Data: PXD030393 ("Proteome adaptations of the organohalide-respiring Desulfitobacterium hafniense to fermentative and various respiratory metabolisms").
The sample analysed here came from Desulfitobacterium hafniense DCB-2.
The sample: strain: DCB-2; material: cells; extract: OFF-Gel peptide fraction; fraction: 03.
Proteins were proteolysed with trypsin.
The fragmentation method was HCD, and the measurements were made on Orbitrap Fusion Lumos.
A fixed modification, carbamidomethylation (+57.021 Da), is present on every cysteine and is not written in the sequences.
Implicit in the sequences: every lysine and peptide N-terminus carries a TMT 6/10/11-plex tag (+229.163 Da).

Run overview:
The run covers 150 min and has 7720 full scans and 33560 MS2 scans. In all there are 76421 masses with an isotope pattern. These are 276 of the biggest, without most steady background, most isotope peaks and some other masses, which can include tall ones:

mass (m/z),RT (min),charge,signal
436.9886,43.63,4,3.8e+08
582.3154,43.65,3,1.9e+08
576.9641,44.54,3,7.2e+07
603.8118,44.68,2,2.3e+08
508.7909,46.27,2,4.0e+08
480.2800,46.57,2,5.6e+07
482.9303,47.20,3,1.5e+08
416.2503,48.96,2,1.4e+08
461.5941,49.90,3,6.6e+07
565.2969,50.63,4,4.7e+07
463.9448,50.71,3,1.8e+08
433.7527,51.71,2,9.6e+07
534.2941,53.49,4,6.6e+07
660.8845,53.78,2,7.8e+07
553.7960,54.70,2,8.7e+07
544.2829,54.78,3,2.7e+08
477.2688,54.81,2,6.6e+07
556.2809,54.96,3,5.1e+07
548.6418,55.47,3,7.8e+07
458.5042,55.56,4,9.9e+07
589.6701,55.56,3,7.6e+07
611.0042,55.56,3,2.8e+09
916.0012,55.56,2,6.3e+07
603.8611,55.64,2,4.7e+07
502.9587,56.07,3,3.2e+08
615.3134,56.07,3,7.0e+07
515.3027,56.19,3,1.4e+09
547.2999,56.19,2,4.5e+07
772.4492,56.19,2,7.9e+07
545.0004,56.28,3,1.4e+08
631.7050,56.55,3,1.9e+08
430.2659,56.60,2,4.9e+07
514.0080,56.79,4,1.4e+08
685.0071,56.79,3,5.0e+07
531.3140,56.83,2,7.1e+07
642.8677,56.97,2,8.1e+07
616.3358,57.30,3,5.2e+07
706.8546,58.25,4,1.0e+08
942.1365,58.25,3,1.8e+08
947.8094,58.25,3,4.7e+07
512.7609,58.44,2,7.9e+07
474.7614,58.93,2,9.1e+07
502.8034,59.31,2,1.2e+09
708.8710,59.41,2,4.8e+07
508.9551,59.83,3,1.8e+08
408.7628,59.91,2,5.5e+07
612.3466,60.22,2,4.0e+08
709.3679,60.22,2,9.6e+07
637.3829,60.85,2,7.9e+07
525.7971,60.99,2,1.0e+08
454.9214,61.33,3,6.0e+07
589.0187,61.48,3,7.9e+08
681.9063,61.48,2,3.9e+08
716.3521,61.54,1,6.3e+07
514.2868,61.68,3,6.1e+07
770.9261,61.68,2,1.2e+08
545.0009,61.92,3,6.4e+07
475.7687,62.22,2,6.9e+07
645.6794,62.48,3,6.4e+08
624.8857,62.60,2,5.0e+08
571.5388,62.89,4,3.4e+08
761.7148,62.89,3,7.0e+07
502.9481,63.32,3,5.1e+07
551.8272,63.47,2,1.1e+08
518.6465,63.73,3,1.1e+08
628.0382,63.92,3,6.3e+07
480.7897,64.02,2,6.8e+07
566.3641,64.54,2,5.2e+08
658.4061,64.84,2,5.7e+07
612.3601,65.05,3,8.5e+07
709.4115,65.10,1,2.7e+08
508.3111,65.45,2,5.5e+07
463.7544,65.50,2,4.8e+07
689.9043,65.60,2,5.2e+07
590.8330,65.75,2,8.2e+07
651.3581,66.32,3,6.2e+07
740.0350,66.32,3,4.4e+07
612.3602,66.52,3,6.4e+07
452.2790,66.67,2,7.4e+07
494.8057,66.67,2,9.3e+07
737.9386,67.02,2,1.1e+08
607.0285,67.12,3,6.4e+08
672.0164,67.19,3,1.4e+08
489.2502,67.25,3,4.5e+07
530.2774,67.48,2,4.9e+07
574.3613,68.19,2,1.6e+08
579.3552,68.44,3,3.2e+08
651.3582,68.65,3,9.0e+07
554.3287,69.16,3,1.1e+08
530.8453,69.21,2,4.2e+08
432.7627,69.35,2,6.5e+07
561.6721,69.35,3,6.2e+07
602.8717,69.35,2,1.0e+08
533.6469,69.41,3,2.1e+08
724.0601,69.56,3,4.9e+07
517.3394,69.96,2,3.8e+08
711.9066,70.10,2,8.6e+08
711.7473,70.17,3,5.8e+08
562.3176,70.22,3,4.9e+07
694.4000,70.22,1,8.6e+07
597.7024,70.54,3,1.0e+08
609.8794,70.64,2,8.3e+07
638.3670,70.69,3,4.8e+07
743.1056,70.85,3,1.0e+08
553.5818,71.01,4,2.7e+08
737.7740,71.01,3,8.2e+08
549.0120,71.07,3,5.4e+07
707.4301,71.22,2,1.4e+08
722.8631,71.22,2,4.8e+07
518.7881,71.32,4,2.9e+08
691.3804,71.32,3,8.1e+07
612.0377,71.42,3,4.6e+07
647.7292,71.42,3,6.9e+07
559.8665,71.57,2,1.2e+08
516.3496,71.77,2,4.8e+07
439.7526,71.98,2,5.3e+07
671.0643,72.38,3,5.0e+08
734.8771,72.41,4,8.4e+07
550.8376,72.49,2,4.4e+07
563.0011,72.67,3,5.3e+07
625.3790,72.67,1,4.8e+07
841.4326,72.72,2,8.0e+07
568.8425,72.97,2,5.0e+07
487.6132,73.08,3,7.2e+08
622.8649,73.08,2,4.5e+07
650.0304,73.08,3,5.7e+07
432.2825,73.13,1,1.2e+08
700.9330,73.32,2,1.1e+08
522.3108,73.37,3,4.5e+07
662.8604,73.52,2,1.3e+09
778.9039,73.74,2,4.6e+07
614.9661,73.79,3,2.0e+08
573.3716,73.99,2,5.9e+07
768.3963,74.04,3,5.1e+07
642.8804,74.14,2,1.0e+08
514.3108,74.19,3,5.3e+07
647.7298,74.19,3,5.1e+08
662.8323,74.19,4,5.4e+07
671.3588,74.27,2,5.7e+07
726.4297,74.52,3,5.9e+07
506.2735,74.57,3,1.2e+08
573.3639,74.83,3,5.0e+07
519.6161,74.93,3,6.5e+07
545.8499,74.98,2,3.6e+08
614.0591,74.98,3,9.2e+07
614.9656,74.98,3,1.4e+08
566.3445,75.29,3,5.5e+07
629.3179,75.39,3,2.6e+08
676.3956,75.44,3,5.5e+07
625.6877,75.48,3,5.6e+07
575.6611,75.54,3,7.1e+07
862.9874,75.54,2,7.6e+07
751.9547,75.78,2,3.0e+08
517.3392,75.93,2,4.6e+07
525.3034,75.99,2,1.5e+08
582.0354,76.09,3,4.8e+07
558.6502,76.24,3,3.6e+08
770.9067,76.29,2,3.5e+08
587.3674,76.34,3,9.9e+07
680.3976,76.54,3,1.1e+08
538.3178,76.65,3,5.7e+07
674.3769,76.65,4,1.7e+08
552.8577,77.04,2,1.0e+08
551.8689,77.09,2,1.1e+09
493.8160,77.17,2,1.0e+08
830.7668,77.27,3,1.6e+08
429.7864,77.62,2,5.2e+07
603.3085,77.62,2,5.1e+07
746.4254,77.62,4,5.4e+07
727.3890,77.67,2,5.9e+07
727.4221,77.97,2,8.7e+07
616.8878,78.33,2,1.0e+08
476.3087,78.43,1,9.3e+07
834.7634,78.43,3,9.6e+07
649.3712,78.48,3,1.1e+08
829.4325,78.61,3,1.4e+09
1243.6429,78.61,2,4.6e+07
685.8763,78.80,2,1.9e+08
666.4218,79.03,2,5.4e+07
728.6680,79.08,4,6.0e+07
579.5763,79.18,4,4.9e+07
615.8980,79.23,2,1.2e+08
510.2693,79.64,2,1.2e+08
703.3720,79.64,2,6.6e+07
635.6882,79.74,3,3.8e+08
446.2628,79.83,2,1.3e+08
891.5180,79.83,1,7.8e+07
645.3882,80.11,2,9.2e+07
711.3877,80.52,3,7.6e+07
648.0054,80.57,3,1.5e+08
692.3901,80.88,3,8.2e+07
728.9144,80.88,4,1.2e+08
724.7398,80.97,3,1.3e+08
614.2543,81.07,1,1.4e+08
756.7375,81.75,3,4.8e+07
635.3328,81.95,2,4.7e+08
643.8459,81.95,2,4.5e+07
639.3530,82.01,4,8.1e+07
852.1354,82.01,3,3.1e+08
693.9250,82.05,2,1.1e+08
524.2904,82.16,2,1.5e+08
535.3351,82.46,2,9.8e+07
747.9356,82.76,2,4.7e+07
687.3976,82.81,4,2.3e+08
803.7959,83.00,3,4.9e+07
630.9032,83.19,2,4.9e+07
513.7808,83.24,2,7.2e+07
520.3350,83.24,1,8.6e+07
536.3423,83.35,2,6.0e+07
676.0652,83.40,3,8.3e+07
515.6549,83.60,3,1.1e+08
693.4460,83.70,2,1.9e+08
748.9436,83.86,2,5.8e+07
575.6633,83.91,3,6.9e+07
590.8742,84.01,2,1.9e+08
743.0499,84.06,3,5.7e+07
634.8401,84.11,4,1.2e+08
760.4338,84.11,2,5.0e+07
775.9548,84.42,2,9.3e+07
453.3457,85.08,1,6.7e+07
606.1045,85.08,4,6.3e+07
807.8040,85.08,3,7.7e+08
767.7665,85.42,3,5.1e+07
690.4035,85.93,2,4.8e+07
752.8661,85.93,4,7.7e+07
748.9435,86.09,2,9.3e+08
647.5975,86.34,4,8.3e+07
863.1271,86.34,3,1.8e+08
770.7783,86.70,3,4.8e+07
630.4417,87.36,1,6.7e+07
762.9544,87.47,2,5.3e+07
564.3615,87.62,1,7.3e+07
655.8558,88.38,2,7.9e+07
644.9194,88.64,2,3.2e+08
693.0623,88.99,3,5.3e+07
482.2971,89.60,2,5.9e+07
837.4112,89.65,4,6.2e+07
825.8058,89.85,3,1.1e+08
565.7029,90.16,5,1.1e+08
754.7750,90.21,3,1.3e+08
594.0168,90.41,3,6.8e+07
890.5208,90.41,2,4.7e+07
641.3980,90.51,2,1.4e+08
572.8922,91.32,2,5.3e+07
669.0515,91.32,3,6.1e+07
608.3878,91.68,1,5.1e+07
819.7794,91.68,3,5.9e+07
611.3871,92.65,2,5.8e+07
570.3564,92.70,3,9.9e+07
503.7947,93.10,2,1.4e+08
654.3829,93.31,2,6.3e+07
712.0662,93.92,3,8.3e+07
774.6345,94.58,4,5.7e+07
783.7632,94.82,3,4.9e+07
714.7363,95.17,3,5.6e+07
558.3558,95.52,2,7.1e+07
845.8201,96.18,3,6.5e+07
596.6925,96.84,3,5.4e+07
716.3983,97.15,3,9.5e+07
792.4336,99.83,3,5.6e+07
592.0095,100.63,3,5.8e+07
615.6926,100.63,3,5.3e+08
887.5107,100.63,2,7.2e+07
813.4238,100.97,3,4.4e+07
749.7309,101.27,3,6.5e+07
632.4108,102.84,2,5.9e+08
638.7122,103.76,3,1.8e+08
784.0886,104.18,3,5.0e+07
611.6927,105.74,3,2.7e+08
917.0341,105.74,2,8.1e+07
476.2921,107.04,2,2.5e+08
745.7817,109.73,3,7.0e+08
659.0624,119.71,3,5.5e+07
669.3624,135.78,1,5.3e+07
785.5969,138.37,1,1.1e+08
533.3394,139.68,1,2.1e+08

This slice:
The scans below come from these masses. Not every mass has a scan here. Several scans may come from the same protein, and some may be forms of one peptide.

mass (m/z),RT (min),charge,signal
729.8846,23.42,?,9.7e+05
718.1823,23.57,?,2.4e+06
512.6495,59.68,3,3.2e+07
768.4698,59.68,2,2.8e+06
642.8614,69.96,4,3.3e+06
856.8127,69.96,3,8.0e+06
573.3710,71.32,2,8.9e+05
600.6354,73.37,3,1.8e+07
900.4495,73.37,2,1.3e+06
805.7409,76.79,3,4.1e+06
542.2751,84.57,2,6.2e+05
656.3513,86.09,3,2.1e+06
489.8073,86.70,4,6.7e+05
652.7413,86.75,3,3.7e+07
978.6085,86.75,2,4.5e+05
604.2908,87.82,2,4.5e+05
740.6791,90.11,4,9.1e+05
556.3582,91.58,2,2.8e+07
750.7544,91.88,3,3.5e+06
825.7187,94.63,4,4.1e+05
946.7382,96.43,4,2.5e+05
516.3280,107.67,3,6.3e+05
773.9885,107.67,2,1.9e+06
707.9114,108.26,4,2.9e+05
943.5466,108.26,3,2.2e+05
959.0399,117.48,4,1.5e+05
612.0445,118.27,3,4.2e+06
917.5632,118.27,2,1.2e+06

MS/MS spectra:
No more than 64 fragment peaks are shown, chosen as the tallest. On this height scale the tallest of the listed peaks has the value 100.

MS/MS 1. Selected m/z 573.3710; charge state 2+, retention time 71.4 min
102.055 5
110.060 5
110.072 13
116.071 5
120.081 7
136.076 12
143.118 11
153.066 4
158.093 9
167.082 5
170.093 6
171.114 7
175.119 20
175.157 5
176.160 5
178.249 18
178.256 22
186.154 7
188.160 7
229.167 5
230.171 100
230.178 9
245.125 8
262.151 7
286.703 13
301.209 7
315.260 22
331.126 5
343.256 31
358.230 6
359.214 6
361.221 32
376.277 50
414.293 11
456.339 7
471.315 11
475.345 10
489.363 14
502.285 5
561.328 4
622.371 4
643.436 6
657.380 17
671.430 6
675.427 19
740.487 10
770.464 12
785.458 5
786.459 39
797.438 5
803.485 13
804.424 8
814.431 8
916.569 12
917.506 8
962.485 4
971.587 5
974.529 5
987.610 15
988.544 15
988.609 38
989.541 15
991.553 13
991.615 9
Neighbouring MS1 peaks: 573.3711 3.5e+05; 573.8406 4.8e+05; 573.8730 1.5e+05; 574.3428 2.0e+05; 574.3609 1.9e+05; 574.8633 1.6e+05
Peak labels:
m/z 230.171: whole tag
m/z 315.260: a1
m/z 343.256: b1
m/z 376.277: y1
m/z 414.293: b2
m/z 471.315: b3
m/z 489.363: y2
m/z 657.380: b5
m/z 675.427: y4
m/z 770.464: b6
m/z 786.459: y6-NH3
m/z 803.485: y6
Call: LAGADLK, long shot
Source protein: Uncharacterized protein (DSY0059, Q252E4), if the peptide is right

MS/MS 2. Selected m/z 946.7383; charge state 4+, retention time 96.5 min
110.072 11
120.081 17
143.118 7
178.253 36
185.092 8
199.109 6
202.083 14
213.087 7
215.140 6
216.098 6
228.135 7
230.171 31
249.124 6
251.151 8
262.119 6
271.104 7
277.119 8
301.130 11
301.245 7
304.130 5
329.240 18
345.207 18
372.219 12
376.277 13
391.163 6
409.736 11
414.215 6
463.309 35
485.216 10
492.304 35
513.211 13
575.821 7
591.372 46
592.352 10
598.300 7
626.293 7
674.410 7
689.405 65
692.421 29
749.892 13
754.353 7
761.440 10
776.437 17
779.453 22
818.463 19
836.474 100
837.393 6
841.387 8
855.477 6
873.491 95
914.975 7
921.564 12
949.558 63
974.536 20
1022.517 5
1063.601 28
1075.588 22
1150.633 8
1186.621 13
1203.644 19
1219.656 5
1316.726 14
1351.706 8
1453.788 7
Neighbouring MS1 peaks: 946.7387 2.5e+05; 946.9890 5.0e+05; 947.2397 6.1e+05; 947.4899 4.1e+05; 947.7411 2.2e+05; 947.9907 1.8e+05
Peak labels:
m/z 110.072: Imm-H
m/z 120.081: Imm-F
m/z 185.092: int PS
m/z 199.109: int TP
m/z 202.083: int NS
m/z 213.087: int PD
m/z 215.140: int IT
m/z 216.098: int TN
m/z 228.135: int IN
m/z 230.171: whole tag
m/z 249.124: int FE-CO
m/z 251.151: int HL
m/z 262.119: int NF
m/z 277.119: int FE
m/z 301.130: int YH
m/z 301.245: a1
m/z 329.240: b1
m/z 345.207: y4++
m/z 376.277: y1
m/z 391.163: int NFE
m/z 414.215: int YHL
m/z 463.309: y2
m/z 492.304: b2
m/z 513.211: int PDYH
m/z 591.372: b3
m/z 592.352: y3
m/z 626.293: int PDYHL
m/z 674.410: b4-H2O
m/z 689.405: y4
m/z 692.421: b4
m/z 754.353: int PDYHLQ
m/z 761.440: b5-H2O
m/z 776.437: y5
m/z 779.453: b5
m/z 818.463: b6-H2O
m/z 836.474: b6
m/z 855.477: y6-H2O
m/z 873.491: y6
m/z 914.975: y14++
m/z 921.564: a7
m/z 949.558: b7
m/z 974.536: y7
m/z 1022.517: y16++
m/z 1063.601: b8
m/z 1075.588: y8
m/z 1150.633: b9
m/z 1186.621: y9-NH3
m/z 1203.644: y9
m/z 1219.656: b10-H2O
m/z 1316.726: y10
m/z 1351.706: b11
m/z 1453.788: y11
Call: VYVTSGINSSNFEITNPDYHLQTTPSPESK, near certain
Source protein: FAD:protein FMN transferase (Dhaf_1504, B8FP31)

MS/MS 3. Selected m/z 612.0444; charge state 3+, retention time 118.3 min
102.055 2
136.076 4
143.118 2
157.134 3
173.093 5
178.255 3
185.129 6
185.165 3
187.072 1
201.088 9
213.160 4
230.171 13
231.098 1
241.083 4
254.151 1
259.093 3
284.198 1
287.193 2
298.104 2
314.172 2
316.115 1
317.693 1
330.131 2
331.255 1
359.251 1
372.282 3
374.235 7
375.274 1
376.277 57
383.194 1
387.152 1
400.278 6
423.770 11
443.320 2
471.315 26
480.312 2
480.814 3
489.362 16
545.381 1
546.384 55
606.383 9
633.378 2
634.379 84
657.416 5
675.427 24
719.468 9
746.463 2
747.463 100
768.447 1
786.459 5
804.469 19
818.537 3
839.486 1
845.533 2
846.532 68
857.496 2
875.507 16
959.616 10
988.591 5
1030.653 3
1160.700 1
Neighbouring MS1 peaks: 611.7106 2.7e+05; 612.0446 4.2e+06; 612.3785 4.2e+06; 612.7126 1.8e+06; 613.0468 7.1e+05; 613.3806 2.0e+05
Peak labels:
m/z 102.055: Imm-E
m/z 136.076: Imm-Y
m/z 157.134: int LA-CO
m/z 173.093: int AE-CO
m/z 185.129: int LA
m/z 185.165: int IV-CO
m/z 187.072: int EG
m/z 201.088: int AE
m/z 213.160: int IV
m/z 230.171: whole tag
m/z 231.098: int EE-CO
m/z 241.083: int EE-H2O
m/z 259.093: int EE
m/z 284.198: int VLA
m/z 287.193: b1
m/z 298.104: int EEG-H2O
m/z 314.172: int LAE
m/z 316.115: int EEG
m/z 330.131: int AEE
m/z 359.251: y1-NH3
m/z 372.282: a2
m/z 376.277: y1
m/z 387.152: int AEEG
m/z 400.278: b2
m/z 443.320: a3
m/z 471.315: b3
m/z 489.362: y2
m/z 546.384: y3
m/z 606.383: a4
m/z 634.379: b4
m/z 657.416: y4-H2O
m/z 675.427: y4
m/z 719.468: a5
m/z 747.463: b5
m/z 786.459: y5-H2O
m/z 804.469: y5
m/z 818.537: a6
m/z 846.532: b6
m/z 857.496: y6-H2O
m/z 875.507: y6
m/z 959.616: b7
m/z 988.591: y7
m/z 1030.653: b8
Call: GLAYIVLAEEGIK, near certain
Source protein: Aspartate--tRNA(Asp/Asn) ligase (aspS, B8FQR6)

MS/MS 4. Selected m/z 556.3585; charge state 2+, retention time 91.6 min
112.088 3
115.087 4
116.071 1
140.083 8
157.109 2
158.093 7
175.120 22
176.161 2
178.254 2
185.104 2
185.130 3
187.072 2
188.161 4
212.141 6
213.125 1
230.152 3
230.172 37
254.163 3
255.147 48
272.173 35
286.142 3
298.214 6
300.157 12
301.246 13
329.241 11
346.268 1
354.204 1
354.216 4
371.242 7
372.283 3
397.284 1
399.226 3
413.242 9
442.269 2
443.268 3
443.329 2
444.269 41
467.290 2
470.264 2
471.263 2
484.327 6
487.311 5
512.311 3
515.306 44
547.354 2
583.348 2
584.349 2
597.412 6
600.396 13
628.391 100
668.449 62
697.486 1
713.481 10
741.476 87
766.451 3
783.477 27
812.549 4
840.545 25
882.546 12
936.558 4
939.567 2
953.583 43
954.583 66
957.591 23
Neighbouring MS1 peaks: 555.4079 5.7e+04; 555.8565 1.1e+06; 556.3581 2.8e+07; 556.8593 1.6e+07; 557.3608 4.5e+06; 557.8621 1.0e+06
Peak labels:
m/z 112.088: Imm-R-NH3
m/z 157.109: y1-H2O
m/z 158.093: y1-NH3
m/z 175.120: y1
m/z 185.130: int AL
m/z 187.072: int DA
m/z 230.172: whole tag
m/z 254.163: y2-H2O
m/z 255.147: y2-NH3
m/z 272.173: y2
m/z 298.214: int ALL
m/z 300.157: int DAL
m/z 301.246: a1
m/z 329.241: b1
m/z 354.216: y3-NH3
m/z 371.242: y3
m/z 397.284: int ALLV
m/z 413.242: int DALL
m/z 444.269: b2
m/z 484.327: y4
m/z 487.311: a3
m/z 515.306: b3
m/z 547.354: precursor-H2O++
m/z 597.412: y5
m/z 600.396: a4
m/z 628.391: b4
m/z 668.449: y6
m/z 713.481: a5
m/z 741.476: b5
m/z 766.451: y7-NH3
m/z 783.477: y7
m/z 812.549: a6
m/z 840.545: b6
Call: VDALLVPR, near certain
Source protein: Dinitrogenase iron-molybdenum cofactor biosynthesis protein (Dhaf_1982, B8FRA7)

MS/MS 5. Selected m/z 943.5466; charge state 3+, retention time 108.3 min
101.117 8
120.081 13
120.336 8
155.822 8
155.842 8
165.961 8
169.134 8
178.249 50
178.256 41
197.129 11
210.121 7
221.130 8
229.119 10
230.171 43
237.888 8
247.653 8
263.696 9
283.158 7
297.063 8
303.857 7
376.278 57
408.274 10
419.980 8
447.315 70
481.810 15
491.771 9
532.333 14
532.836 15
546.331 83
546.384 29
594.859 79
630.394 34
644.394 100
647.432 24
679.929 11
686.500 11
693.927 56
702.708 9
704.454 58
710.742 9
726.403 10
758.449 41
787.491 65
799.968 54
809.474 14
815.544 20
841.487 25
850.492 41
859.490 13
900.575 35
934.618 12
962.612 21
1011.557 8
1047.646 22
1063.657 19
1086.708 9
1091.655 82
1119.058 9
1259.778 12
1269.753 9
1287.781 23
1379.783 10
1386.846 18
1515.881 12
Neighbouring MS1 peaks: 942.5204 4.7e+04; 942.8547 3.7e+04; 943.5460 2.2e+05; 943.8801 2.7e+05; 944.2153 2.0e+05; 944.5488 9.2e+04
Peak labels:
m/z 120.081: Imm-F
m/z 169.134: int PV-CO
m/z 197.129: int PV
m/z 229.119: int VE
m/z 230.171: whole tag
m/z 376.278: y1
m/z 408.274: b3++
m/z 447.315: y2
m/z 481.810: b4++
m/z 546.331: b5++
m/z 546.384: y3
m/z 594.859: b6++
m/z 644.394: b7++
m/z 647.432: y4
m/z 686.500: b2
m/z 693.927: b8++
m/z 704.454: y5
m/z 758.449: b9++
m/z 787.491: y6-CH4SO
m/z 799.968: b10-H2O++
m/z 815.544: b3
m/z 850.492: b11-H2O++
m/z 859.490: b11++
m/z 900.575: y7-CH4SO
m/z 934.618: a4
m/z 962.612: b4
m/z 1047.646: y8-CH4SO
m/z 1063.657: a5
m/z 1091.655: b5
m/z 1259.778: a7
m/z 1287.781: b7
m/z 1386.846: b8
m/z 1515.881: b9
Call: VKEFEPVVETTFLM[Oxidation]GTVAK, near certain
Source protein: FAD:protein FMN transferase (Dhaf_1504, B8FP31)

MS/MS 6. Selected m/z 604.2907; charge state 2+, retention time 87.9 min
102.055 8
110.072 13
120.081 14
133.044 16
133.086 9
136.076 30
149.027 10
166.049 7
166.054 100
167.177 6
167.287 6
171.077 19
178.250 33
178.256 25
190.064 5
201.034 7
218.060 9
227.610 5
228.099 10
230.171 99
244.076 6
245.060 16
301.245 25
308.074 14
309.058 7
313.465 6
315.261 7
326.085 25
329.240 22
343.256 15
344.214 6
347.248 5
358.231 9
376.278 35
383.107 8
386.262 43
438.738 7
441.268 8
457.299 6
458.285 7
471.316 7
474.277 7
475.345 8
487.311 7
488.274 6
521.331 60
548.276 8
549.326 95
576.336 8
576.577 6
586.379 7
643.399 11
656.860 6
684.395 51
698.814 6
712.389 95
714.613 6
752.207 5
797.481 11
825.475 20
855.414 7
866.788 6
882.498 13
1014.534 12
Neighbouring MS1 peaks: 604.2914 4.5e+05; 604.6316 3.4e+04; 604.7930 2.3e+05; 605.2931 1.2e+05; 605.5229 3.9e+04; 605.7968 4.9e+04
Peak labels:
m/z 102.055: y1-CH4SO
m/z 133.044: Imm-C(cam)
m/z 136.076: Imm-Y
m/z 166.054: y1
m/z 190.064: int GC-CO
m/z 218.060: int GC
m/z 230.171: whole tag
m/z 301.245: a1
m/z 308.074: y2-H2O
m/z 326.085: y2
m/z 329.240: b1
m/z 383.107: y3
m/z 386.262: b2
m/z 521.331: a3
m/z 549.326: b3
m/z 684.395: a4
m/z 712.389: b4
m/z 797.481: a5
m/z 825.475: b5
m/z 882.498: b6
Call: VGYYIGCM[Oxidation], near certain
Source protein: Glycolate oxidase iron-sulfur subunit (Dhaf_4517, B8FWM0)

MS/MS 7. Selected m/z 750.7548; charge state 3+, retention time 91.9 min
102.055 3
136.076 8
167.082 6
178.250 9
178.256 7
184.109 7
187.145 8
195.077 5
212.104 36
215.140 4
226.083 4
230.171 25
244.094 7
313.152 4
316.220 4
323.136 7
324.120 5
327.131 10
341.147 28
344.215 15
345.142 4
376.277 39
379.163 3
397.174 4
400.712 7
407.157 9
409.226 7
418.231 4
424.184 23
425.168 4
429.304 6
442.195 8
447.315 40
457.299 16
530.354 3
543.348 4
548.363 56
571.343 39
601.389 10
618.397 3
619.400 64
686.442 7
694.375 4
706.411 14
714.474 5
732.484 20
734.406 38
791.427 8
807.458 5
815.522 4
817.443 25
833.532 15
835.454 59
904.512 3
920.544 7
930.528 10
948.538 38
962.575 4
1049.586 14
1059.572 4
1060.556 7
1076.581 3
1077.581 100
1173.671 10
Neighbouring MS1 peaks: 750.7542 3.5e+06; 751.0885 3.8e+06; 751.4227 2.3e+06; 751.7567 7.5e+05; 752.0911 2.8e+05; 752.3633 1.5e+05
Peak labels:
m/z 102.055: Imm-E
m/z 136.076: Imm-Y
m/z 184.109: int PN-CO
m/z 187.145: int TL-CO
m/z 212.104: int PN
m/z 215.140: int TL
m/z 226.083: int NE-H2O
m/z 230.171: whole tag
m/z 244.094: int NE
m/z 316.220: a1
m/z 323.136: int EPN-H2O
m/z 327.131: int NET-H2O
m/z 341.147: int EPN
m/z 344.215: b1
m/z 345.142: int NET
m/z 376.277: y1
m/z 379.163: int NYT
m/z 429.304: a2
m/z 442.195: int PNET
m/z 447.315: y2
m/z 457.299: b2
m/z 530.354: y3-H2O
m/z 543.348: a3
m/z 548.363: y3
m/z 571.343: b3
m/z 601.389: y4-H2O
m/z 619.400: y4
m/z 706.411: a4
m/z 714.474: y5-H2O
m/z 732.484: y5
m/z 734.406: b4
m/z 807.458: a5
m/z 815.522: y6-H2O
m/z 817.443: b5-H2O
m/z 833.532: y6
m/z 835.454: b5
m/z 920.544: a6
m/z 930.528: b6-H2O
m/z 948.538: b6
m/z 962.575: y7
m/z 1049.586: a7
m/z 1059.572: b7-H2O
m/z 1060.556: b7-NH3
m/z 1077.581: b7
m/z 1173.671: y9
Call: NLNYTLEPNETLATAK, near certain
Source protein: Rubrerythrin (Dhaf_2304, B8FTA1)

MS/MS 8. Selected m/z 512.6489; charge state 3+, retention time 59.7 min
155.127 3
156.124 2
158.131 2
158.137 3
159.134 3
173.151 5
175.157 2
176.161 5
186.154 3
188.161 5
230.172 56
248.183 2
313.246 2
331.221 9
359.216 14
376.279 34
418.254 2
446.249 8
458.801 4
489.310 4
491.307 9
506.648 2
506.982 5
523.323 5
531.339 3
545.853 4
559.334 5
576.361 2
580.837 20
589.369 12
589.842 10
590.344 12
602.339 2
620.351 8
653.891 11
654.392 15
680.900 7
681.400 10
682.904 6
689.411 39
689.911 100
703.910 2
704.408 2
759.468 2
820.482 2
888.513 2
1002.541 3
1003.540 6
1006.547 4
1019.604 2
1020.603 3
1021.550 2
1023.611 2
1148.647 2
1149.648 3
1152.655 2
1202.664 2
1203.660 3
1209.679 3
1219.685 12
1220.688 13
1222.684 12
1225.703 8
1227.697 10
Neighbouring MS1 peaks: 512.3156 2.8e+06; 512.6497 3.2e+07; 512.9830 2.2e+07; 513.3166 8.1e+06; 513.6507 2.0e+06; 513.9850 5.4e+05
Peak labels:
m/z 230.172: whole tag
m/z 331.221: a1
m/z 359.216: b1
m/z 376.279: y1
m/z 418.254: a2
m/z 446.249: b2
m/z 458.801: b4++
m/z 489.310: y4++
m/z 491.307: y2
m/z 506.648: precursor-H2O+++
m/z 523.323: b5++
m/z 531.339: a3
m/z 545.853: y5++
m/z 559.334: b3
m/z 580.837: b6++
m/z 589.369: y6++
m/z 602.339: y3-H2O
m/z 620.351: y3
Call: ESLKEDK, near certain
Source protein: Multifunctional fusion protein (secD, B8FQU8)

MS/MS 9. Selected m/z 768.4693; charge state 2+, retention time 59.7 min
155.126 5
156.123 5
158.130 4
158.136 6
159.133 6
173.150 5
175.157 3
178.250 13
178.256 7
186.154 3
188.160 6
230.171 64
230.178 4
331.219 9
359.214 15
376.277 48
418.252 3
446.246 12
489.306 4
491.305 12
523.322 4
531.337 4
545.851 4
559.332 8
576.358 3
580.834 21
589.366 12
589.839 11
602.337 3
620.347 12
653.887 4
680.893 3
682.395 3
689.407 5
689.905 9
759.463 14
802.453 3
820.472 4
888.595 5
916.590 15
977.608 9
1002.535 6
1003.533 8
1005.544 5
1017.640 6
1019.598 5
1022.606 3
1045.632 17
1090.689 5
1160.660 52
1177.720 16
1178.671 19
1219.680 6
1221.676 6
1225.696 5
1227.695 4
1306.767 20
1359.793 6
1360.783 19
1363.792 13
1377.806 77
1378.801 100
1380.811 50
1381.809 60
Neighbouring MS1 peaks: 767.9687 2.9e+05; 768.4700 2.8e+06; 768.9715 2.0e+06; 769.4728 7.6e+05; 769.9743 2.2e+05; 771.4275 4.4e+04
The same neutral mass as scan 8, in a different charge state and at about the same time. Shared peaks include scan 8's b5++, b6++, y1, y2, y3, y4++, y5++ and y6++.
Peak labels:
m/z 230.171: whole tag
m/z 331.219: a1
m/z 359.214: b1
m/z 376.277: y1
m/z 418.252: a2
m/z 446.246: b2
m/z 489.306: y4++
m/z 491.305: y2
m/z 523.322: b5++
m/z 531.337: a3
m/z 545.851: y5++
m/z 559.332: b3
m/z 580.834: b6++
m/z 589.366: y6++
m/z 602.337: y3-H2O
m/z 620.347: y3
m/z 759.463: precursor-H2O++
m/z 888.595: a4
m/z 916.590: b4
m/z 977.608: y4
m/z 1017.640: a5
m/z 1045.632: b5
m/z 1090.689: y5
m/z 1160.660: b6
m/z 1177.720: y6
Call: ESLKEDK, near certain
Source protein: Multifunctional fusion protein (secD, B8FQU8)

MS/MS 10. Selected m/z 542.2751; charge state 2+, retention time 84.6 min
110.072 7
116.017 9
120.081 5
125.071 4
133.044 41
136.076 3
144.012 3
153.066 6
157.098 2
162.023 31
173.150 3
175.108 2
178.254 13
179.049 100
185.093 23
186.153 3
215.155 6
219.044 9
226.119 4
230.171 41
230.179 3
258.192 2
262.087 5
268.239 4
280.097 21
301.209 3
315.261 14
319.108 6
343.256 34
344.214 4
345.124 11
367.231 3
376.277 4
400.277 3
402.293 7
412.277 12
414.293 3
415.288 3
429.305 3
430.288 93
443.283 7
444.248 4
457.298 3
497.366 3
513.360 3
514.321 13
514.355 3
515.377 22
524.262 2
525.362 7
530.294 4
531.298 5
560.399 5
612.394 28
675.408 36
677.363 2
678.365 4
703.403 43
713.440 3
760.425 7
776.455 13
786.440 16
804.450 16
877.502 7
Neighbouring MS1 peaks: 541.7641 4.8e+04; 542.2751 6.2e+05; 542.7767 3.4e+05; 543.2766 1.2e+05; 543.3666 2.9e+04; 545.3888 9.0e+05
Peak labels:
m/z 133.044: Imm-C(cam)
m/z 179.049: y1
m/z 230.171: whole tag
m/z 262.087: y2-H2O
m/z 280.097: y2
m/z 315.261: a1
m/z 343.256: b1
m/z 402.293: a2
m/z 412.277: b2-H2O
m/z 430.288: b2
m/z 515.377: a3
m/z 525.362: b3-H2O
m/z 675.408: a4
m/z 703.403: b4
m/z 776.455: a5
m/z 786.440: b5-H2O
m/z 804.450: b5
Call: LSLCTTC, very likely
Source protein: Glycolate oxidase iron-sulfur subunit (Dhaf_4517, B8FWM0)

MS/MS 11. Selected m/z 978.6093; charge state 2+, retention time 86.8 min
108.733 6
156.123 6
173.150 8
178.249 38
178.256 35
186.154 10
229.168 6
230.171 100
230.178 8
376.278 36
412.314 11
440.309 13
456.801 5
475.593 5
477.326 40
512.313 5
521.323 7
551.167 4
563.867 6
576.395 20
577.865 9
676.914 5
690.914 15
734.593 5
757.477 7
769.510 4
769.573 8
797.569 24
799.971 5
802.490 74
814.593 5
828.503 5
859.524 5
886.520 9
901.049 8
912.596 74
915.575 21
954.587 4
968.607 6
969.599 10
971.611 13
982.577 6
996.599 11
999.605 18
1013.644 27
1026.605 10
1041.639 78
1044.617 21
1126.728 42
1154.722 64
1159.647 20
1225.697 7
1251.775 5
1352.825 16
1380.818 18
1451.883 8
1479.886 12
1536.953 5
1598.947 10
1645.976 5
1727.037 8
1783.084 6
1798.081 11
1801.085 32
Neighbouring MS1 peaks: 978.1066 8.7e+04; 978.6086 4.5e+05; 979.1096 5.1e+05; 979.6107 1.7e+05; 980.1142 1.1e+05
Peak labels:
m/z 230.171: whole tag
m/z 376.278: y1
m/z 412.314: a2
m/z 440.309: b2
m/z 477.326: y2
m/z 512.313: b5-H2O++
m/z 521.323: b5++
m/z 576.395: y3
m/z 577.865: b6++
m/z 690.914: b8++
m/z 769.573: a3
m/z 797.569: b3
m/z 802.490: y5
m/z 912.596: b4
m/z 915.575: y6
m/z 969.599: precursor-H2O++
m/z 1013.644: a5
m/z 1026.605: y7-H2O
m/z 1041.639: b5
m/z 1044.617: y7
m/z 1126.728: a6
m/z 1154.722: b6
m/z 1159.647: y8
m/z 1251.775: b7
m/z 1352.825: a8
m/z 1380.818: b8
m/z 1479.886: b9
Call: PLKDELPEVTK, near certain
Source protein: Glycolate oxidase iron-sulfur subunit (Dhaf_4517, B8FWM0)

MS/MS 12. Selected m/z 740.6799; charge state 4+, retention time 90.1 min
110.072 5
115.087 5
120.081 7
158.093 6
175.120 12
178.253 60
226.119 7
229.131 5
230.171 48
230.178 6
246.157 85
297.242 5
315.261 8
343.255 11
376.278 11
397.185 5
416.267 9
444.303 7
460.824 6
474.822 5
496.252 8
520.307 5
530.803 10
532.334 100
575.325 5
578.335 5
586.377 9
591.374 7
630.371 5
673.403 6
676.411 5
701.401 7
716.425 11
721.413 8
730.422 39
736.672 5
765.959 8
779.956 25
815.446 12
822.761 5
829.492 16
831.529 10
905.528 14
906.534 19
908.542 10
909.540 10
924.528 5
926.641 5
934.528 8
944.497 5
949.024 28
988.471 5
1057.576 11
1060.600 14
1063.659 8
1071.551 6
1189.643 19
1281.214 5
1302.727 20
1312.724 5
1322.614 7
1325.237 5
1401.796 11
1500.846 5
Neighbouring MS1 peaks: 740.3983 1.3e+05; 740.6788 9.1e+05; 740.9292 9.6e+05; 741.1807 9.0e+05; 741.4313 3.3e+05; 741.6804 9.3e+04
Peak labels:
m/z 120.081: Imm-F
m/z 158.093: y1-NH3
m/z 175.120: y1
m/z 226.119: int PQ
m/z 229.131: y2-NH3
m/z 230.171: whole tag
m/z 246.157: y2
m/z 315.261: a1
m/z 343.255: b1
m/z 397.185: int PQGN
m/z 416.267: y5++
m/z 444.303: b2
m/z 474.822: b4++
m/z 496.252: int PQGNV
m/z 530.803: y8++
m/z 532.334: b5++
m/z 586.377: int DLK
m/z 591.374: b3
m/z 673.403: b8++
m/z 701.401: y11++
m/z 721.413: b9-H2O++
m/z 730.422: b9++
m/z 779.956: b10++
m/z 829.492: b11++
m/z 831.529: y5
m/z 905.528: b19+++
m/z 949.024: y16++
m/z 1060.600: y8
m/z 1063.659: b5
m/z 1189.643: y9
m/z 1302.727: y10
m/z 1401.796: y11
Call: LTFKDPQGNVVIEGGDLKDAR, near certain
Source protein: Multifunctional fusion protein (secD, B8FQU8)

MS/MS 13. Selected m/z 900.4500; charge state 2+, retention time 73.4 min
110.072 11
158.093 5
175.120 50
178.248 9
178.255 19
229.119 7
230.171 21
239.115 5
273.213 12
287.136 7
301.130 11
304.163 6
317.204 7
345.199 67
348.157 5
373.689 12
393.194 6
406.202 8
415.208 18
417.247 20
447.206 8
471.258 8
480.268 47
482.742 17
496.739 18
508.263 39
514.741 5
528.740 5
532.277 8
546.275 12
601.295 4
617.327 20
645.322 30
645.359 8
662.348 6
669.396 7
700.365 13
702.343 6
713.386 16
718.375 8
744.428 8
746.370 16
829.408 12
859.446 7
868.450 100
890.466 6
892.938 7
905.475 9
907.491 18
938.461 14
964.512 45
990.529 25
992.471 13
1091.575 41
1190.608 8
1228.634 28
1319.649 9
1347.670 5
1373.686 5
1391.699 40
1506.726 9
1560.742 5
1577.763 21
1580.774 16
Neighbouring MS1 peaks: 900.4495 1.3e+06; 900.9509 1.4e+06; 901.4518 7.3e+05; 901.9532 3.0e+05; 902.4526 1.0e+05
Peak labels:
m/z 110.072: Imm-H
m/z 158.093: y1-NH3
m/z 175.120: y1
m/z 230.171: whole tag
m/z 287.136: y2-NH3
m/z 304.163: y2
m/z 317.204: a1
m/z 345.199: b1
m/z 417.247: y3
m/z 480.268: a2
m/z 508.263: b2
m/z 528.740: b6++
m/z 617.327: a3
m/z 645.322: b3
m/z 645.359: y5
m/z 718.375: a4
m/z 744.428: y6
m/z 746.370: b4
m/z 829.408: b5-CH4SO
m/z 868.450: precursor-CH4SO++
m/z 890.466: y7-NH3
m/z 907.491: y7
m/z 990.529: y8-CH4SO
m/z 992.471: b6-CH4SO
m/z 1091.575: y9-CH4SO
m/z 1190.608: b8-CH4SO
m/z 1228.634: y10-CH4SO
m/z 1319.649: b9-CH4SO
m/z 1391.699: y11-CH4SO
Call: DYHTM[Oxidation]YVVEIER, near certain
Source protein: Flavin reductase like domain-containing protein (Dhaf_2545, B8FV63)

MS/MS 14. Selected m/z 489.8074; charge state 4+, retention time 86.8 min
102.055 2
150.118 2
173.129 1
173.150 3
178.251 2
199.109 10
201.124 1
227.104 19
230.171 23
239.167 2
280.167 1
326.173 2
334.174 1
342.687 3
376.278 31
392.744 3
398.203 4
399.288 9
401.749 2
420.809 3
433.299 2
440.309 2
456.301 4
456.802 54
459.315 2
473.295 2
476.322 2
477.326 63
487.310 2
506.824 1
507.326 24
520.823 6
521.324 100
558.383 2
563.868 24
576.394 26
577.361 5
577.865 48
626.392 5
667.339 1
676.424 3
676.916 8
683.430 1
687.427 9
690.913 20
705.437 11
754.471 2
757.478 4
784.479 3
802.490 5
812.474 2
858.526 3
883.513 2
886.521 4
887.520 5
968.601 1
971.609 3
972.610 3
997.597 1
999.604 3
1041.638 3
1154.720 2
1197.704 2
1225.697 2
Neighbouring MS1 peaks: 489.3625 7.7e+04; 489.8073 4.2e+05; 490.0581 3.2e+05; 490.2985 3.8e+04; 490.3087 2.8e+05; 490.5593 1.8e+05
The same neutral mass as scan 11, in a different charge state and at about the same time. Recurring here: scan 11's b5++, b6, b6++, b8++, y1, y2, y3 and y5.
Peak labels:
m/z 102.055: Imm-E
m/z 173.129: int VT-CO
m/z 199.109: int PE-CO
m/z 201.124: int VT
m/z 227.104: int PE
m/z 230.171: whole tag
m/z 239.167: y2++
m/z 326.173: int PEV
m/z 376.278: y1
m/z 392.744: y5-H2O++
m/z 399.288: b3++
m/z 401.749: y5++
m/z 440.309: b2
m/z 456.802: b4++
m/z 459.315: y2-H2O
m/z 473.295: int KD
m/z 477.326: y2
m/z 521.324: b5++
m/z 558.383: y3-H2O
m/z 576.394: y3
m/z 577.865: b6++
m/z 626.392: b7++
m/z 687.427: y4-H2O
m/z 690.913: b8++
m/z 705.437: y4
m/z 784.479: y5-H2O
m/z 802.490: y5
m/z 1041.638: b5
m/z 1154.720: b6
Call: PLKDELPEVTK, near certain
Source protein: Glycolate oxidase iron-sulfur subunit (Dhaf_4517, B8FWM0)

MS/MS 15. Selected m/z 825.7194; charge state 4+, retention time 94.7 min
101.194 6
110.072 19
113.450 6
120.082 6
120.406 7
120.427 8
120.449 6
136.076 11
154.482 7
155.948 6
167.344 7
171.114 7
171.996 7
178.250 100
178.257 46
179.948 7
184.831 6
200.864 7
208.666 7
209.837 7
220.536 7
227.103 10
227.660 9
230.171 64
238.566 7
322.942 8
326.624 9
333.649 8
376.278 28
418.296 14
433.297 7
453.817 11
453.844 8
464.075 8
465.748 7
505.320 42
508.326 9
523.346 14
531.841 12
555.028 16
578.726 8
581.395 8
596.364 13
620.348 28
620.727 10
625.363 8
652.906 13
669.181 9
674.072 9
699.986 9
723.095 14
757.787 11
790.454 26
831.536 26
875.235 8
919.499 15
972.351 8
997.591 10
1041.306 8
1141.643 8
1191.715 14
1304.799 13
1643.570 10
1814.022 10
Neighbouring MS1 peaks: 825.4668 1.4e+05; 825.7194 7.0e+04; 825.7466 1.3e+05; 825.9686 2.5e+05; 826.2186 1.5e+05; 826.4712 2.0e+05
Peak labels:
m/z 120.082: Imm-F
m/z 136.076: Imm-Y
m/z 230.171: whole tag
m/z 376.278: y1
m/z 505.320: y2
m/z 531.841: b5++
m/z 596.364: b6++
m/z 620.348: y3
m/z 652.906: b7++
m/z 790.454: y5
m/z 831.536: b8++
m/z 919.499: y6
m/z 1141.643: b13++
m/z 1191.715: b6
m/z 1304.799: b7
Call: KLYAQELKPECFSVEGLDEK, near certain
Source protein: Flavin reductase like domain-containing protein (Dhaf_2545, B8FV63)

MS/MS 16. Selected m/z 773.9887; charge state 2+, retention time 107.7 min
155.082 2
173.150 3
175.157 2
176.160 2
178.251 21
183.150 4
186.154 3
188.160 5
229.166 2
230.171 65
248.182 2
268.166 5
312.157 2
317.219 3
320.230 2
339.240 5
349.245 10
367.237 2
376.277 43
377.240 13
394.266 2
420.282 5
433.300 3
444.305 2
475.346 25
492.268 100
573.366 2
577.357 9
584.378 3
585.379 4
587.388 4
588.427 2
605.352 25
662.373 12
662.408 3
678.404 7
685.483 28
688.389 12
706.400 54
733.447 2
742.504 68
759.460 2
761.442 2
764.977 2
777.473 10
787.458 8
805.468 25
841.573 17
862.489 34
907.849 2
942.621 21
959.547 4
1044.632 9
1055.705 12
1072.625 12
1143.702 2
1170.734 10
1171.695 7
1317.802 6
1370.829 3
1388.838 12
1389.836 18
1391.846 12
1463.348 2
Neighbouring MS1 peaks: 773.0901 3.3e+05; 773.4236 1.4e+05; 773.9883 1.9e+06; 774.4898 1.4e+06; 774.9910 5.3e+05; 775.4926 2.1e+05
Peak labels:
m/z 155.082: int GP
m/z 230.171: whole tag
m/z 268.166: int GPI
m/z 349.245: a1
m/z 367.237: int VGPI
m/z 376.277: y1
m/z 377.240: b1
m/z 475.346: y2
m/z 492.268: b2
m/z 577.357: a3
m/z 588.427: y3
m/z 605.352: b3
m/z 678.404: a4
m/z 685.483: y4
m/z 688.389: b4-H2O
m/z 706.400: b4
m/z 742.504: y5
m/z 764.977: precursor-H2O++
m/z 777.473: a5
m/z 787.458: b5-H2O
m/z 805.468: b5
m/z 841.573: y6
m/z 862.489: b6
m/z 942.621: y7
m/z 959.547: b7
m/z 1044.632: a8
m/z 1055.705: y8
m/z 1072.625: b8
m/z 1143.702: a9
m/z 1170.734: y9
m/z 1171.695: b9
Call: FDITVGPIVK, near certain
Source protein: FAD:protein FMN transferase (Dhaf_1504, B8FP31)

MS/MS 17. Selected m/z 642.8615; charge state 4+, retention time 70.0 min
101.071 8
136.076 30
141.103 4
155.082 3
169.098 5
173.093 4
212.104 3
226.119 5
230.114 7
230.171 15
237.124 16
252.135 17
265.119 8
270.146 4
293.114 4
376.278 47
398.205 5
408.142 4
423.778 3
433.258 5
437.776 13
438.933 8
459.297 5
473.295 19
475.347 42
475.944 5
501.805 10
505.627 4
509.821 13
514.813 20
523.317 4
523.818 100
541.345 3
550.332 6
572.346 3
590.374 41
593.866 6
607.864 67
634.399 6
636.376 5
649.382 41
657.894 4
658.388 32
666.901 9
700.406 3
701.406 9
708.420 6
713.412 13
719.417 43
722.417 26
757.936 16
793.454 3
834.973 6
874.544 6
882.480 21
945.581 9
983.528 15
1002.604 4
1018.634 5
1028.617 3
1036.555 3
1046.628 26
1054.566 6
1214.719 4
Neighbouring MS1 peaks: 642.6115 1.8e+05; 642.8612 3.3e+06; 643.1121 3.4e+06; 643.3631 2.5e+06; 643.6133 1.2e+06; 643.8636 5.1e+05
Peak labels:
m/z 101.071: Imm-Q
m/z 136.076: Imm-Y
m/z 141.103: int PA-CO
m/z 155.082: int AT-H2O
m/z 169.098: int PA
m/z 173.093: int AT
m/z 212.104: int TQ-H2O
m/z 230.114: int TQ
m/z 230.171: whole tag
m/z 237.124: int TY-CO
m/z 252.135: int ATP-H2O
m/z 265.119: int TY
m/z 270.146: int ATP
m/z 293.114: int YE
m/z 376.278: y1
m/z 398.205: int PATQ
m/z 408.142: int YED
m/z 437.776: b4++
m/z 473.295: b5++
m/z 475.347: y2
m/z 514.813: b6-H2O++
m/z 523.818: b6++
m/z 572.346: b7++
m/z 590.374: y3
m/z 607.864: b8++
m/z 649.382: b9-H2O++
m/z 658.388: b9++
m/z 701.406: y4-H2O
m/z 713.412: b10-H2O++
m/z 719.417: y4
m/z 722.417: b10++
m/z 757.936: b11++
m/z 793.454: b12++
m/z 834.973: b13-H2O++
m/z 874.544: b4
m/z 882.480: y5
m/z 945.581: b5
m/z 983.528: y6
m/z 1018.634: a6
m/z 1028.617: b6-H2O
m/z 1036.555: y7-H2O
m/z 1046.628: b6
m/z 1054.566: y7
m/z 1214.719: b8
Call: KTGEATPATQAATYEDVK, near certain
Source protein: Multifunctional fusion protein (secD, B8FQU8)

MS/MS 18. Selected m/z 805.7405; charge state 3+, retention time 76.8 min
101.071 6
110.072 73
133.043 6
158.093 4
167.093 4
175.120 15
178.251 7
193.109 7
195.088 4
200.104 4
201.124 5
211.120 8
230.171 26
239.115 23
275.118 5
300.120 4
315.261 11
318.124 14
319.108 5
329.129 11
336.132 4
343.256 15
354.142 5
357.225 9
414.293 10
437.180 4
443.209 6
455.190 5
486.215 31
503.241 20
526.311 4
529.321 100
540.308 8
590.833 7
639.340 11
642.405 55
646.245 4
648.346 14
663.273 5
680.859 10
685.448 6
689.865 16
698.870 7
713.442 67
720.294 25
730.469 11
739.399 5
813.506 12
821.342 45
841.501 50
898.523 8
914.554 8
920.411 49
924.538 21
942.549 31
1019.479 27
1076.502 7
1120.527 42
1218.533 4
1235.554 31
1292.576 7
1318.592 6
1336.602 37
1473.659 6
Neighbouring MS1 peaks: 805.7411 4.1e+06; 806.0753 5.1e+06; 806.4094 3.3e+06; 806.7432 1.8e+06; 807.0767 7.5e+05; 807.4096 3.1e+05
Peak labels:
m/z 101.071: Imm-Q
m/z 110.072: Imm-H
m/z 133.043: Imm-C(cam)
m/z 158.093: y1-NH3
m/z 175.120: y1
m/z 200.104: int AQ
m/z 201.124: int TV
m/z 211.120: int TH-CO
m/z 230.171: whole tag
m/z 239.115: int TH
m/z 315.261: a1
m/z 318.124: y2-NH3
m/z 319.108: int TGC
m/z 329.129: int CPA
m/z 336.132: int HTD-H2O
m/z 343.256: b1
m/z 354.142: int HTD
m/z 414.293: b2
m/z 455.190: int THTD
m/z 486.215: y4-NH3
m/z 503.241: y4
m/z 529.321: b3
m/z 540.308: b8++
m/z 590.833: b9++
m/z 639.340: b10-H2O++
m/z 642.405: b4
m/z 646.245: y5-NH3
m/z 648.346: b10++
m/z 663.273: y5
m/z 685.448: a5
m/z 689.865: b11-H2O++
m/z 698.870: b11++
m/z 713.442: b5
m/z 720.294: y6
m/z 739.399: b12-H2O++
m/z 813.506: a6
m/z 821.342: y7
m/z 841.501: b6
m/z 914.554: a7
m/z 920.411: y8
m/z 924.538: b7-H2O
m/z 942.549: b7
m/z 1019.479: y9
m/z 1120.527: y10
m/z 1218.533: y11-NH3
m/z 1235.554: y11
m/z 1318.592: y12-H2O
m/z 1336.602: y12
m/z 1473.659: y13
Call: IADIAQTHTDTVVTGCPACR, near certain
Source protein: Glycolate oxidase iron-sulfur subunit (Dhaf_4517, B8FWM0)

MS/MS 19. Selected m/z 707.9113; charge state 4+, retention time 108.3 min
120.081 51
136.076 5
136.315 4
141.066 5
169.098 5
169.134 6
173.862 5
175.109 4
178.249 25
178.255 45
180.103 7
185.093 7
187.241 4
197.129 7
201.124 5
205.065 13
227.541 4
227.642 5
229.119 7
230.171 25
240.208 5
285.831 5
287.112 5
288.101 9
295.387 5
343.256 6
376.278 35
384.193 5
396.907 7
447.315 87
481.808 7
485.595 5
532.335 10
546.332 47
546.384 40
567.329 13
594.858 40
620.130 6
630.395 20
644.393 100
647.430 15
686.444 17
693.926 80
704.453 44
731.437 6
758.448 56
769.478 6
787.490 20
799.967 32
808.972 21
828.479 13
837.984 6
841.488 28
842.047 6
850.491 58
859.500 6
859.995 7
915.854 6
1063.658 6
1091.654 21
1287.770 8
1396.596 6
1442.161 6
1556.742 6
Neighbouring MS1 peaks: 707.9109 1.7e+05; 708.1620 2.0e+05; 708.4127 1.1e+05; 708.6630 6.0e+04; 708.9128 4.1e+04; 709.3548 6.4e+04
Same neutral mass as scan 5, in a different charge state and at about the same time. The peaks in common include that scan's b8++, b9++, b11++, y1, y2, y3, y4 and y5.
Peak labels:
m/z 120.081: Imm-F
m/z 169.134: int PV-CO
m/z 197.129: int PV
m/z 201.124: int TV
m/z 205.065: int M[Oxidation]G
m/z 229.119: int VE
m/z 230.171: whole tag
m/z 376.278: y1
m/z 447.315: y2
m/z 481.808: b4++
m/z 546.332: b5++
m/z 546.384: y3
m/z 594.858: b6++
m/z 644.393: b7++
m/z 647.430: y4
m/z 686.444: y5-H2O
m/z 693.926: b8++
m/z 704.453: y5
m/z 758.448: b9++
m/z 787.490: y6-CH4SO
m/z 799.967: b10-H2O++
m/z 808.972: b10++
m/z 850.491: b11-H2O++
m/z 859.500: b11++
m/z 859.995: b11++ isotope
m/z 1063.658: a5
m/z 1091.654: b5
m/z 1287.770: b7
Call: VKEFEPVVETTFLM[Oxidation]GTVAK, near certain
Source protein: FAD:protein FMN transferase (Dhaf_1504, B8FP31)

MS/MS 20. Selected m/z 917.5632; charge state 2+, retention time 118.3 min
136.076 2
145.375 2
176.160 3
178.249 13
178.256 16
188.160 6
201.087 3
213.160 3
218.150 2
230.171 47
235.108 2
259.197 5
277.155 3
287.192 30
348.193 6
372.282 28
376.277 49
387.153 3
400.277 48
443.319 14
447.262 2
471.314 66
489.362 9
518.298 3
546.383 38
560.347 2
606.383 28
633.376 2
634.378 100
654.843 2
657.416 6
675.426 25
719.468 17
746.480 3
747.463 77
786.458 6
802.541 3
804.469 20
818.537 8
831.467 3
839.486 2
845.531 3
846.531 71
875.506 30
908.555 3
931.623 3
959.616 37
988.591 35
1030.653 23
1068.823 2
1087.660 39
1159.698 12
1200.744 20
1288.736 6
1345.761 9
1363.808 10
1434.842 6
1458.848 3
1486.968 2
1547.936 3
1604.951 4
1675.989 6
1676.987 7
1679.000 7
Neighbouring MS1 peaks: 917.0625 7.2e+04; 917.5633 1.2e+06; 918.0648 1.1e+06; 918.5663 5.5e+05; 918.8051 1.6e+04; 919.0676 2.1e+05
The same neutral mass as scan 3, in a different charge state and at about the same time. Shared peaks include that scan's b8, y1, y2, y3, y4, y5, y6 and y7.
Peak labels:
m/z 136.076: Imm-Y
m/z 201.087: int AE
m/z 213.160: int IV
m/z 230.171: whole tag
m/z 235.108: int AY
m/z 259.197: a1
m/z 277.155: int YI
m/z 287.192: b1
m/z 348.193: int LAY
m/z 372.282: a2
m/z 376.277: y1
m/z 387.153: int AEEG
m/z 400.277: b2
m/z 443.319: a3
m/z 447.262: int AYIV
m/z 471.314: b3
m/z 489.362: y2
m/z 546.383: y3
m/z 606.383: a4
m/z 634.378: b4
m/z 657.416: y4-H2O
m/z 675.426: y4
m/z 719.468: a5
m/z 747.463: b5
m/z 786.458: y5-H2O
m/z 804.469: y5
m/z 818.537: a6
m/z 846.531: b6
m/z 875.506: y6
m/z 908.555: precursor-H2O++
m/z 931.623: a7
m/z 959.616: b7
m/z 988.591: y7
m/z 1030.653: b8
m/z 1087.660: y8
m/z 1159.698: b9
m/z 1200.744: y9
m/z 1288.736: b10
m/z 1345.761: b11
m/z 1363.808: y10
m/z 1434.842: y11
m/z 1458.848: b12
m/z 1547.936: y12
Call: GLAYIVLAEEGIK, near certain
Source protein: Aspartate--tRNA(Asp/Asn) ligase (aspS, B8FQR6)

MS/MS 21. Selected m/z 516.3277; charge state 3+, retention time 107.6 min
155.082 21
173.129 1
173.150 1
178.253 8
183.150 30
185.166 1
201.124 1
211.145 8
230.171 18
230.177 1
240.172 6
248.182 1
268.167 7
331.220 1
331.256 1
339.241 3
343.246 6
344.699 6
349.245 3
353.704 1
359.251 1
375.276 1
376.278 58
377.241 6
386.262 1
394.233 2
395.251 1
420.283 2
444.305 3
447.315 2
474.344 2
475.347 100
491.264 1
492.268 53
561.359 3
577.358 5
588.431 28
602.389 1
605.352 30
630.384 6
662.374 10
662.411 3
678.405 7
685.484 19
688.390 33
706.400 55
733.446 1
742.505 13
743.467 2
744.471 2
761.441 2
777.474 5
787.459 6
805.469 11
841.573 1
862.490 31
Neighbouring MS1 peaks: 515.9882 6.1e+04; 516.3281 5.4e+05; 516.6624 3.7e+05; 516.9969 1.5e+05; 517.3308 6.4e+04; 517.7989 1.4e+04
Same neutral mass as scan 16, in a different charge state and at about the same time. The peaks in common include that scan's b5, b6, y1, y2, y3, y4, y5 and y6.
Peak labels:
m/z 155.082: int GP
m/z 173.129: int TV-CO
m/z 183.150: int PI-CO
m/z 201.124: int TV
m/z 211.145: int PI
m/z 230.171: whole tag
m/z 268.167: int GPI
m/z 343.246: y4++
m/z 349.245: a1
m/z 359.251: y1-NH3
m/z 376.278: y1
m/z 377.241: b1
m/z 475.347: y2
m/z 492.268: b2
m/z 577.358: a3
m/z 588.431: y3
m/z 605.352: b3
m/z 678.405: a4
m/z 685.484: y4
m/z 688.390: b4-H2O
m/z 706.400: b4
m/z 742.505: y5
m/z 777.474: a5
m/z 787.459: b5-H2O
m/z 805.469: b5
m/z 841.573: y6
m/z 862.490: b6
Call: FDITVGPIVK, near certain
Source protein: FAD:protein FMN transferase (Dhaf_1504, B8FP31)

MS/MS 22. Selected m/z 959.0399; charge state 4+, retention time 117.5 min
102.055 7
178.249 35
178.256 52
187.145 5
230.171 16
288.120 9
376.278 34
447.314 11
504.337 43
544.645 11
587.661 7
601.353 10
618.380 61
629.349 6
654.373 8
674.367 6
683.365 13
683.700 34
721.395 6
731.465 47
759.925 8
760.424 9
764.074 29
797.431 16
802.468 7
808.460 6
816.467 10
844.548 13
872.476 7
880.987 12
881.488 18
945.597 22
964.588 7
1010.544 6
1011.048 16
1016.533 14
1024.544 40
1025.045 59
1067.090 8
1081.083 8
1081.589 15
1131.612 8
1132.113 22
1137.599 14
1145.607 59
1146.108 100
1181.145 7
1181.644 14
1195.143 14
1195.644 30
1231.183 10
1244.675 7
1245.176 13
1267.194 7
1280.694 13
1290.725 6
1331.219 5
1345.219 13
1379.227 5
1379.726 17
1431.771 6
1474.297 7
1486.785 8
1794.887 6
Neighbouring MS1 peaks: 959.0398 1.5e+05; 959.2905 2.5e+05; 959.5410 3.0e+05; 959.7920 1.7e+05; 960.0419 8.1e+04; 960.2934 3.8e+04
Peak labels:
m/z 102.055: Imm-E
m/z 230.171: whole tag
m/z 288.120: int ETG
m/z 376.278: y1
m/z 447.314: y2
m/z 504.337: y3
m/z 544.645: b13+++
m/z 587.661: b14+++
m/z 601.353: y4-NH3
m/z 618.380: y4
m/z 654.373: b10++
m/z 683.365: b17+++
m/z 731.465: y5
m/z 759.925: b12++
m/z 760.424: b12++ isotope
m/z 764.074: b19+++
m/z 816.467: b13++
m/z 844.548: y6
m/z 872.476: b14-NH3++
m/z 880.987: b14++
m/z 881.488: b14++ isotope
m/z 945.597: y7
m/z 964.588: b6
m/z 1024.544: b17++
m/z 1025.045: b17++ isotope
m/z 1081.083: b18++
m/z 1081.589: b18++ isotope
m/z 1145.607: b19++
m/z 1146.108: b19++ isotope
m/z 1195.143: b20++
m/z 1195.644: b20++ isotope
m/z 1244.675: b21++
m/z 1245.176: b21++ isotope
m/z 1290.725: b10-NH3
m/z 1379.227: b24-H2O++
m/z 1379.726: b24-NH3++
m/z 1486.785: b26-NH3++
Call: VRPRPEGATNPNLETGEIEVVAESLTILNGAK, near certain
Source protein: Aspartate--tRNA(Asp/Asn) ligase (aspS, B8FQR6)

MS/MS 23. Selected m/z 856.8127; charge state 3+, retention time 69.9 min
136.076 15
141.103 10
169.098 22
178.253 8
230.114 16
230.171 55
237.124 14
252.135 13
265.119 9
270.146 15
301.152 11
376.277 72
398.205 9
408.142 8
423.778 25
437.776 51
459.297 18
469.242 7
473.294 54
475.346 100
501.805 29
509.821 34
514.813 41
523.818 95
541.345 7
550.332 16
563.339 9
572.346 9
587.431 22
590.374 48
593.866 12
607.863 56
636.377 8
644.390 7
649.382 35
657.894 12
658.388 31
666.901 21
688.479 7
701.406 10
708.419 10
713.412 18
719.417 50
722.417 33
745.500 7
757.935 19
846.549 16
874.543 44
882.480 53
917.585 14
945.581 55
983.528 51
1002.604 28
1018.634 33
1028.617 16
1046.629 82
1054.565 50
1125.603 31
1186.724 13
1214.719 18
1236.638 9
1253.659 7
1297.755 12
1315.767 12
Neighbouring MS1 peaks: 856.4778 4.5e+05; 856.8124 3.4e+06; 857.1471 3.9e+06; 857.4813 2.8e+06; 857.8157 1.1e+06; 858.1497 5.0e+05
Same neutral mass as scan 17, in a different charge state and at about the same time. The peaks in common include that scan's b11++, y1, y2, y3, y4, y5, y6 and y7.
Peak labels:
m/z 136.076: Imm-Y
m/z 141.103: int PA-CO
m/z 169.098: int PA
m/z 230.114: int TQ
m/z 230.171: whole tag
m/z 237.124: int TY-CO
m/z 252.135: int ATP-H2O
m/z 265.119: int TY
m/z 270.146: int ATP
m/z 301.152: int ATQ
m/z 376.277: y1
m/z 398.205: int PATQ
m/z 408.142: int YED
m/z 437.776: b4++
m/z 469.242: int PATQA
m/z 473.294: b5++
m/z 475.346: y2
m/z 514.813: b6-H2O++
m/z 523.818: b6++
m/z 563.339: b7-H2O++
m/z 572.346: b7++
m/z 587.431: b1
m/z 590.374: y3
m/z 607.863: b8++
m/z 649.382: b9-H2O++
m/z 658.388: b9++
m/z 688.479: b2
m/z 701.406: y4-H2O
m/z 713.412: b10-H2O++
m/z 719.417: y4
m/z 722.417: b10++
m/z 745.500: b3
m/z 757.935: b11++
m/z 846.549: a4
m/z 874.543: b4
m/z 882.480: y5
m/z 917.585: a5
m/z 945.581: b5
m/z 983.528: y6
m/z 1018.634: a6
m/z 1028.617: b6-H2O
m/z 1046.629: b6
m/z 1054.565: y7
m/z 1125.603: y8
m/z 1186.724: a8
m/z 1214.719: b8
m/z 1236.638: y9-NH3
m/z 1253.659: y9
m/z 1297.755: b9-H2O
m/z 1315.767: b9
Call: KTGEATPATQAATYEDVK, near certain
Source protein: Multifunctional fusion protein (secD, B8FQU8)

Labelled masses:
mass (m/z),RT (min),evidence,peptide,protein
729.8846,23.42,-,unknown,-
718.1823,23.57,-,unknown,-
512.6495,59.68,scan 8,ESLKEDK,secD
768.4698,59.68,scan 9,ESLKEDK,secD
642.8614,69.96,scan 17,KTGEATPATQAATYEDVK,secD
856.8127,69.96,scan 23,KTGEATPATQAATYEDVK,secD
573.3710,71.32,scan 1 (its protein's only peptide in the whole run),LAGADLK (only a guess),"Uncharacterized protein (Q252E4), if the peptide is right (rests on one peptide)"
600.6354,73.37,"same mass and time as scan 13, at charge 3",DYHTM[Oxidation]YVVEIER,Flavin reductase like domain-containing protein (B8FV63)
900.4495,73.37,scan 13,DYHTM[Oxidation]YVVEIER,Flavin reductase like domain-containing protein (B8FV63)
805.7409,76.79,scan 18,IADIAQTHTDTVVTGCPACR,Glycolate oxidase iron-sulfur subunit (B8FWM0)
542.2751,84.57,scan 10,LSLCTTC,Glycolate oxidase iron-sulfur subunit (B8FWM0)
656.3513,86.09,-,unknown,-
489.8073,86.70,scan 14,PLKDELPEVTK,Glycolate oxidase iron-sulfur subunit (B8FWM0)
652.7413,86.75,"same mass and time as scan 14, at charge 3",PLKDELPEVTK,Glycolate oxidase iron-sulfur subunit (B8FWM0)
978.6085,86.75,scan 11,PLKDELPEVTK,Glycolate oxidase iron-sulfur subunit (B8FWM0)
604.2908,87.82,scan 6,VGYYIGCM[Oxidation],Glycolate oxidase iron-sulfur subunit (B8FWM0)
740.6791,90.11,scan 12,LTFKDPQGNVVIEGGDLKDAR,secD
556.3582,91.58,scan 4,VDALLVPR,Dinitrogenase iron-molybdenum cofactor biosynthesis protein (B8FRA7)
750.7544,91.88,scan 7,NLNYTLEPNETLATAK,Rubrerythrin (B8FTA1)
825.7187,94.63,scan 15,KLYAQELKPECFSVEGLDEK,Flavin reductase like domain-containing protein (B8FV63)
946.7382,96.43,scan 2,VYVTSGINSSNFEITNPDYHLQTTPSPESK,FAD:protein FMN transferase (B8FP31)
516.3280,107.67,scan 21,FDITVGPIVK,FAD:protein FMN transferase (B8FP31)
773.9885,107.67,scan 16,FDITVGPIVK,FAD:protein FMN transferase (B8FP31)
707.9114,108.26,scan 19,VKEFEPVVETTFLM[Oxidation]GTVAK,FAD:protein FMN transferase (B8FP31)
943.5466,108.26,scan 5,VKEFEPVVETTFLM[Oxidation]GTVAK,FAD:protein FMN transferase (B8FP31)
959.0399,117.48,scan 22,VRPRPEGATNPNLETGEIEVVAESLTILNGAK,aspS
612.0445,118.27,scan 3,GLAYIVLAEEGIK,aspS
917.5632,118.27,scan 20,GLAYIVLAEEGIK,aspS

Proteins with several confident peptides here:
- Scans 2, 5, 16, 19 and 21: 3 peptides of FAD:protein FMN transferase (Dhaf_1504, B8FP31). These scans cover residues 36-54, 128-137 and 337-366 of its 366 residues.
- Scans 3, 20 and 22: 2 peptides of Aspartate--tRNA(Asp/Asn) ligase (aspS, B8FQR6). These scans cover residues 78-109 and 353-365 of its 592 residues.
- Scans 6, 10, 11, 14 and 18: 4 peptides of Glycolate oxidase iron-sulfur subunit (Dhaf_4517, B8FWM0). These scans cover residues 65-71, 164-174, 182-189 and 376-395 of its 434 residues.
- Scans 8, 9, 12, 17 and 23: 3 peptides of Multifunctional fusion protein (secD, B8FQU8). These scans cover residues 117-137, 415-432 and 545-551 of its 735 residues.
- Scans 13 and 15: 2 peptides of Flavin reductase like domain-containing protein (Dhaf_2545, B8FV63). These scans cover residues 129-148 and 154-165 of its 170 residues.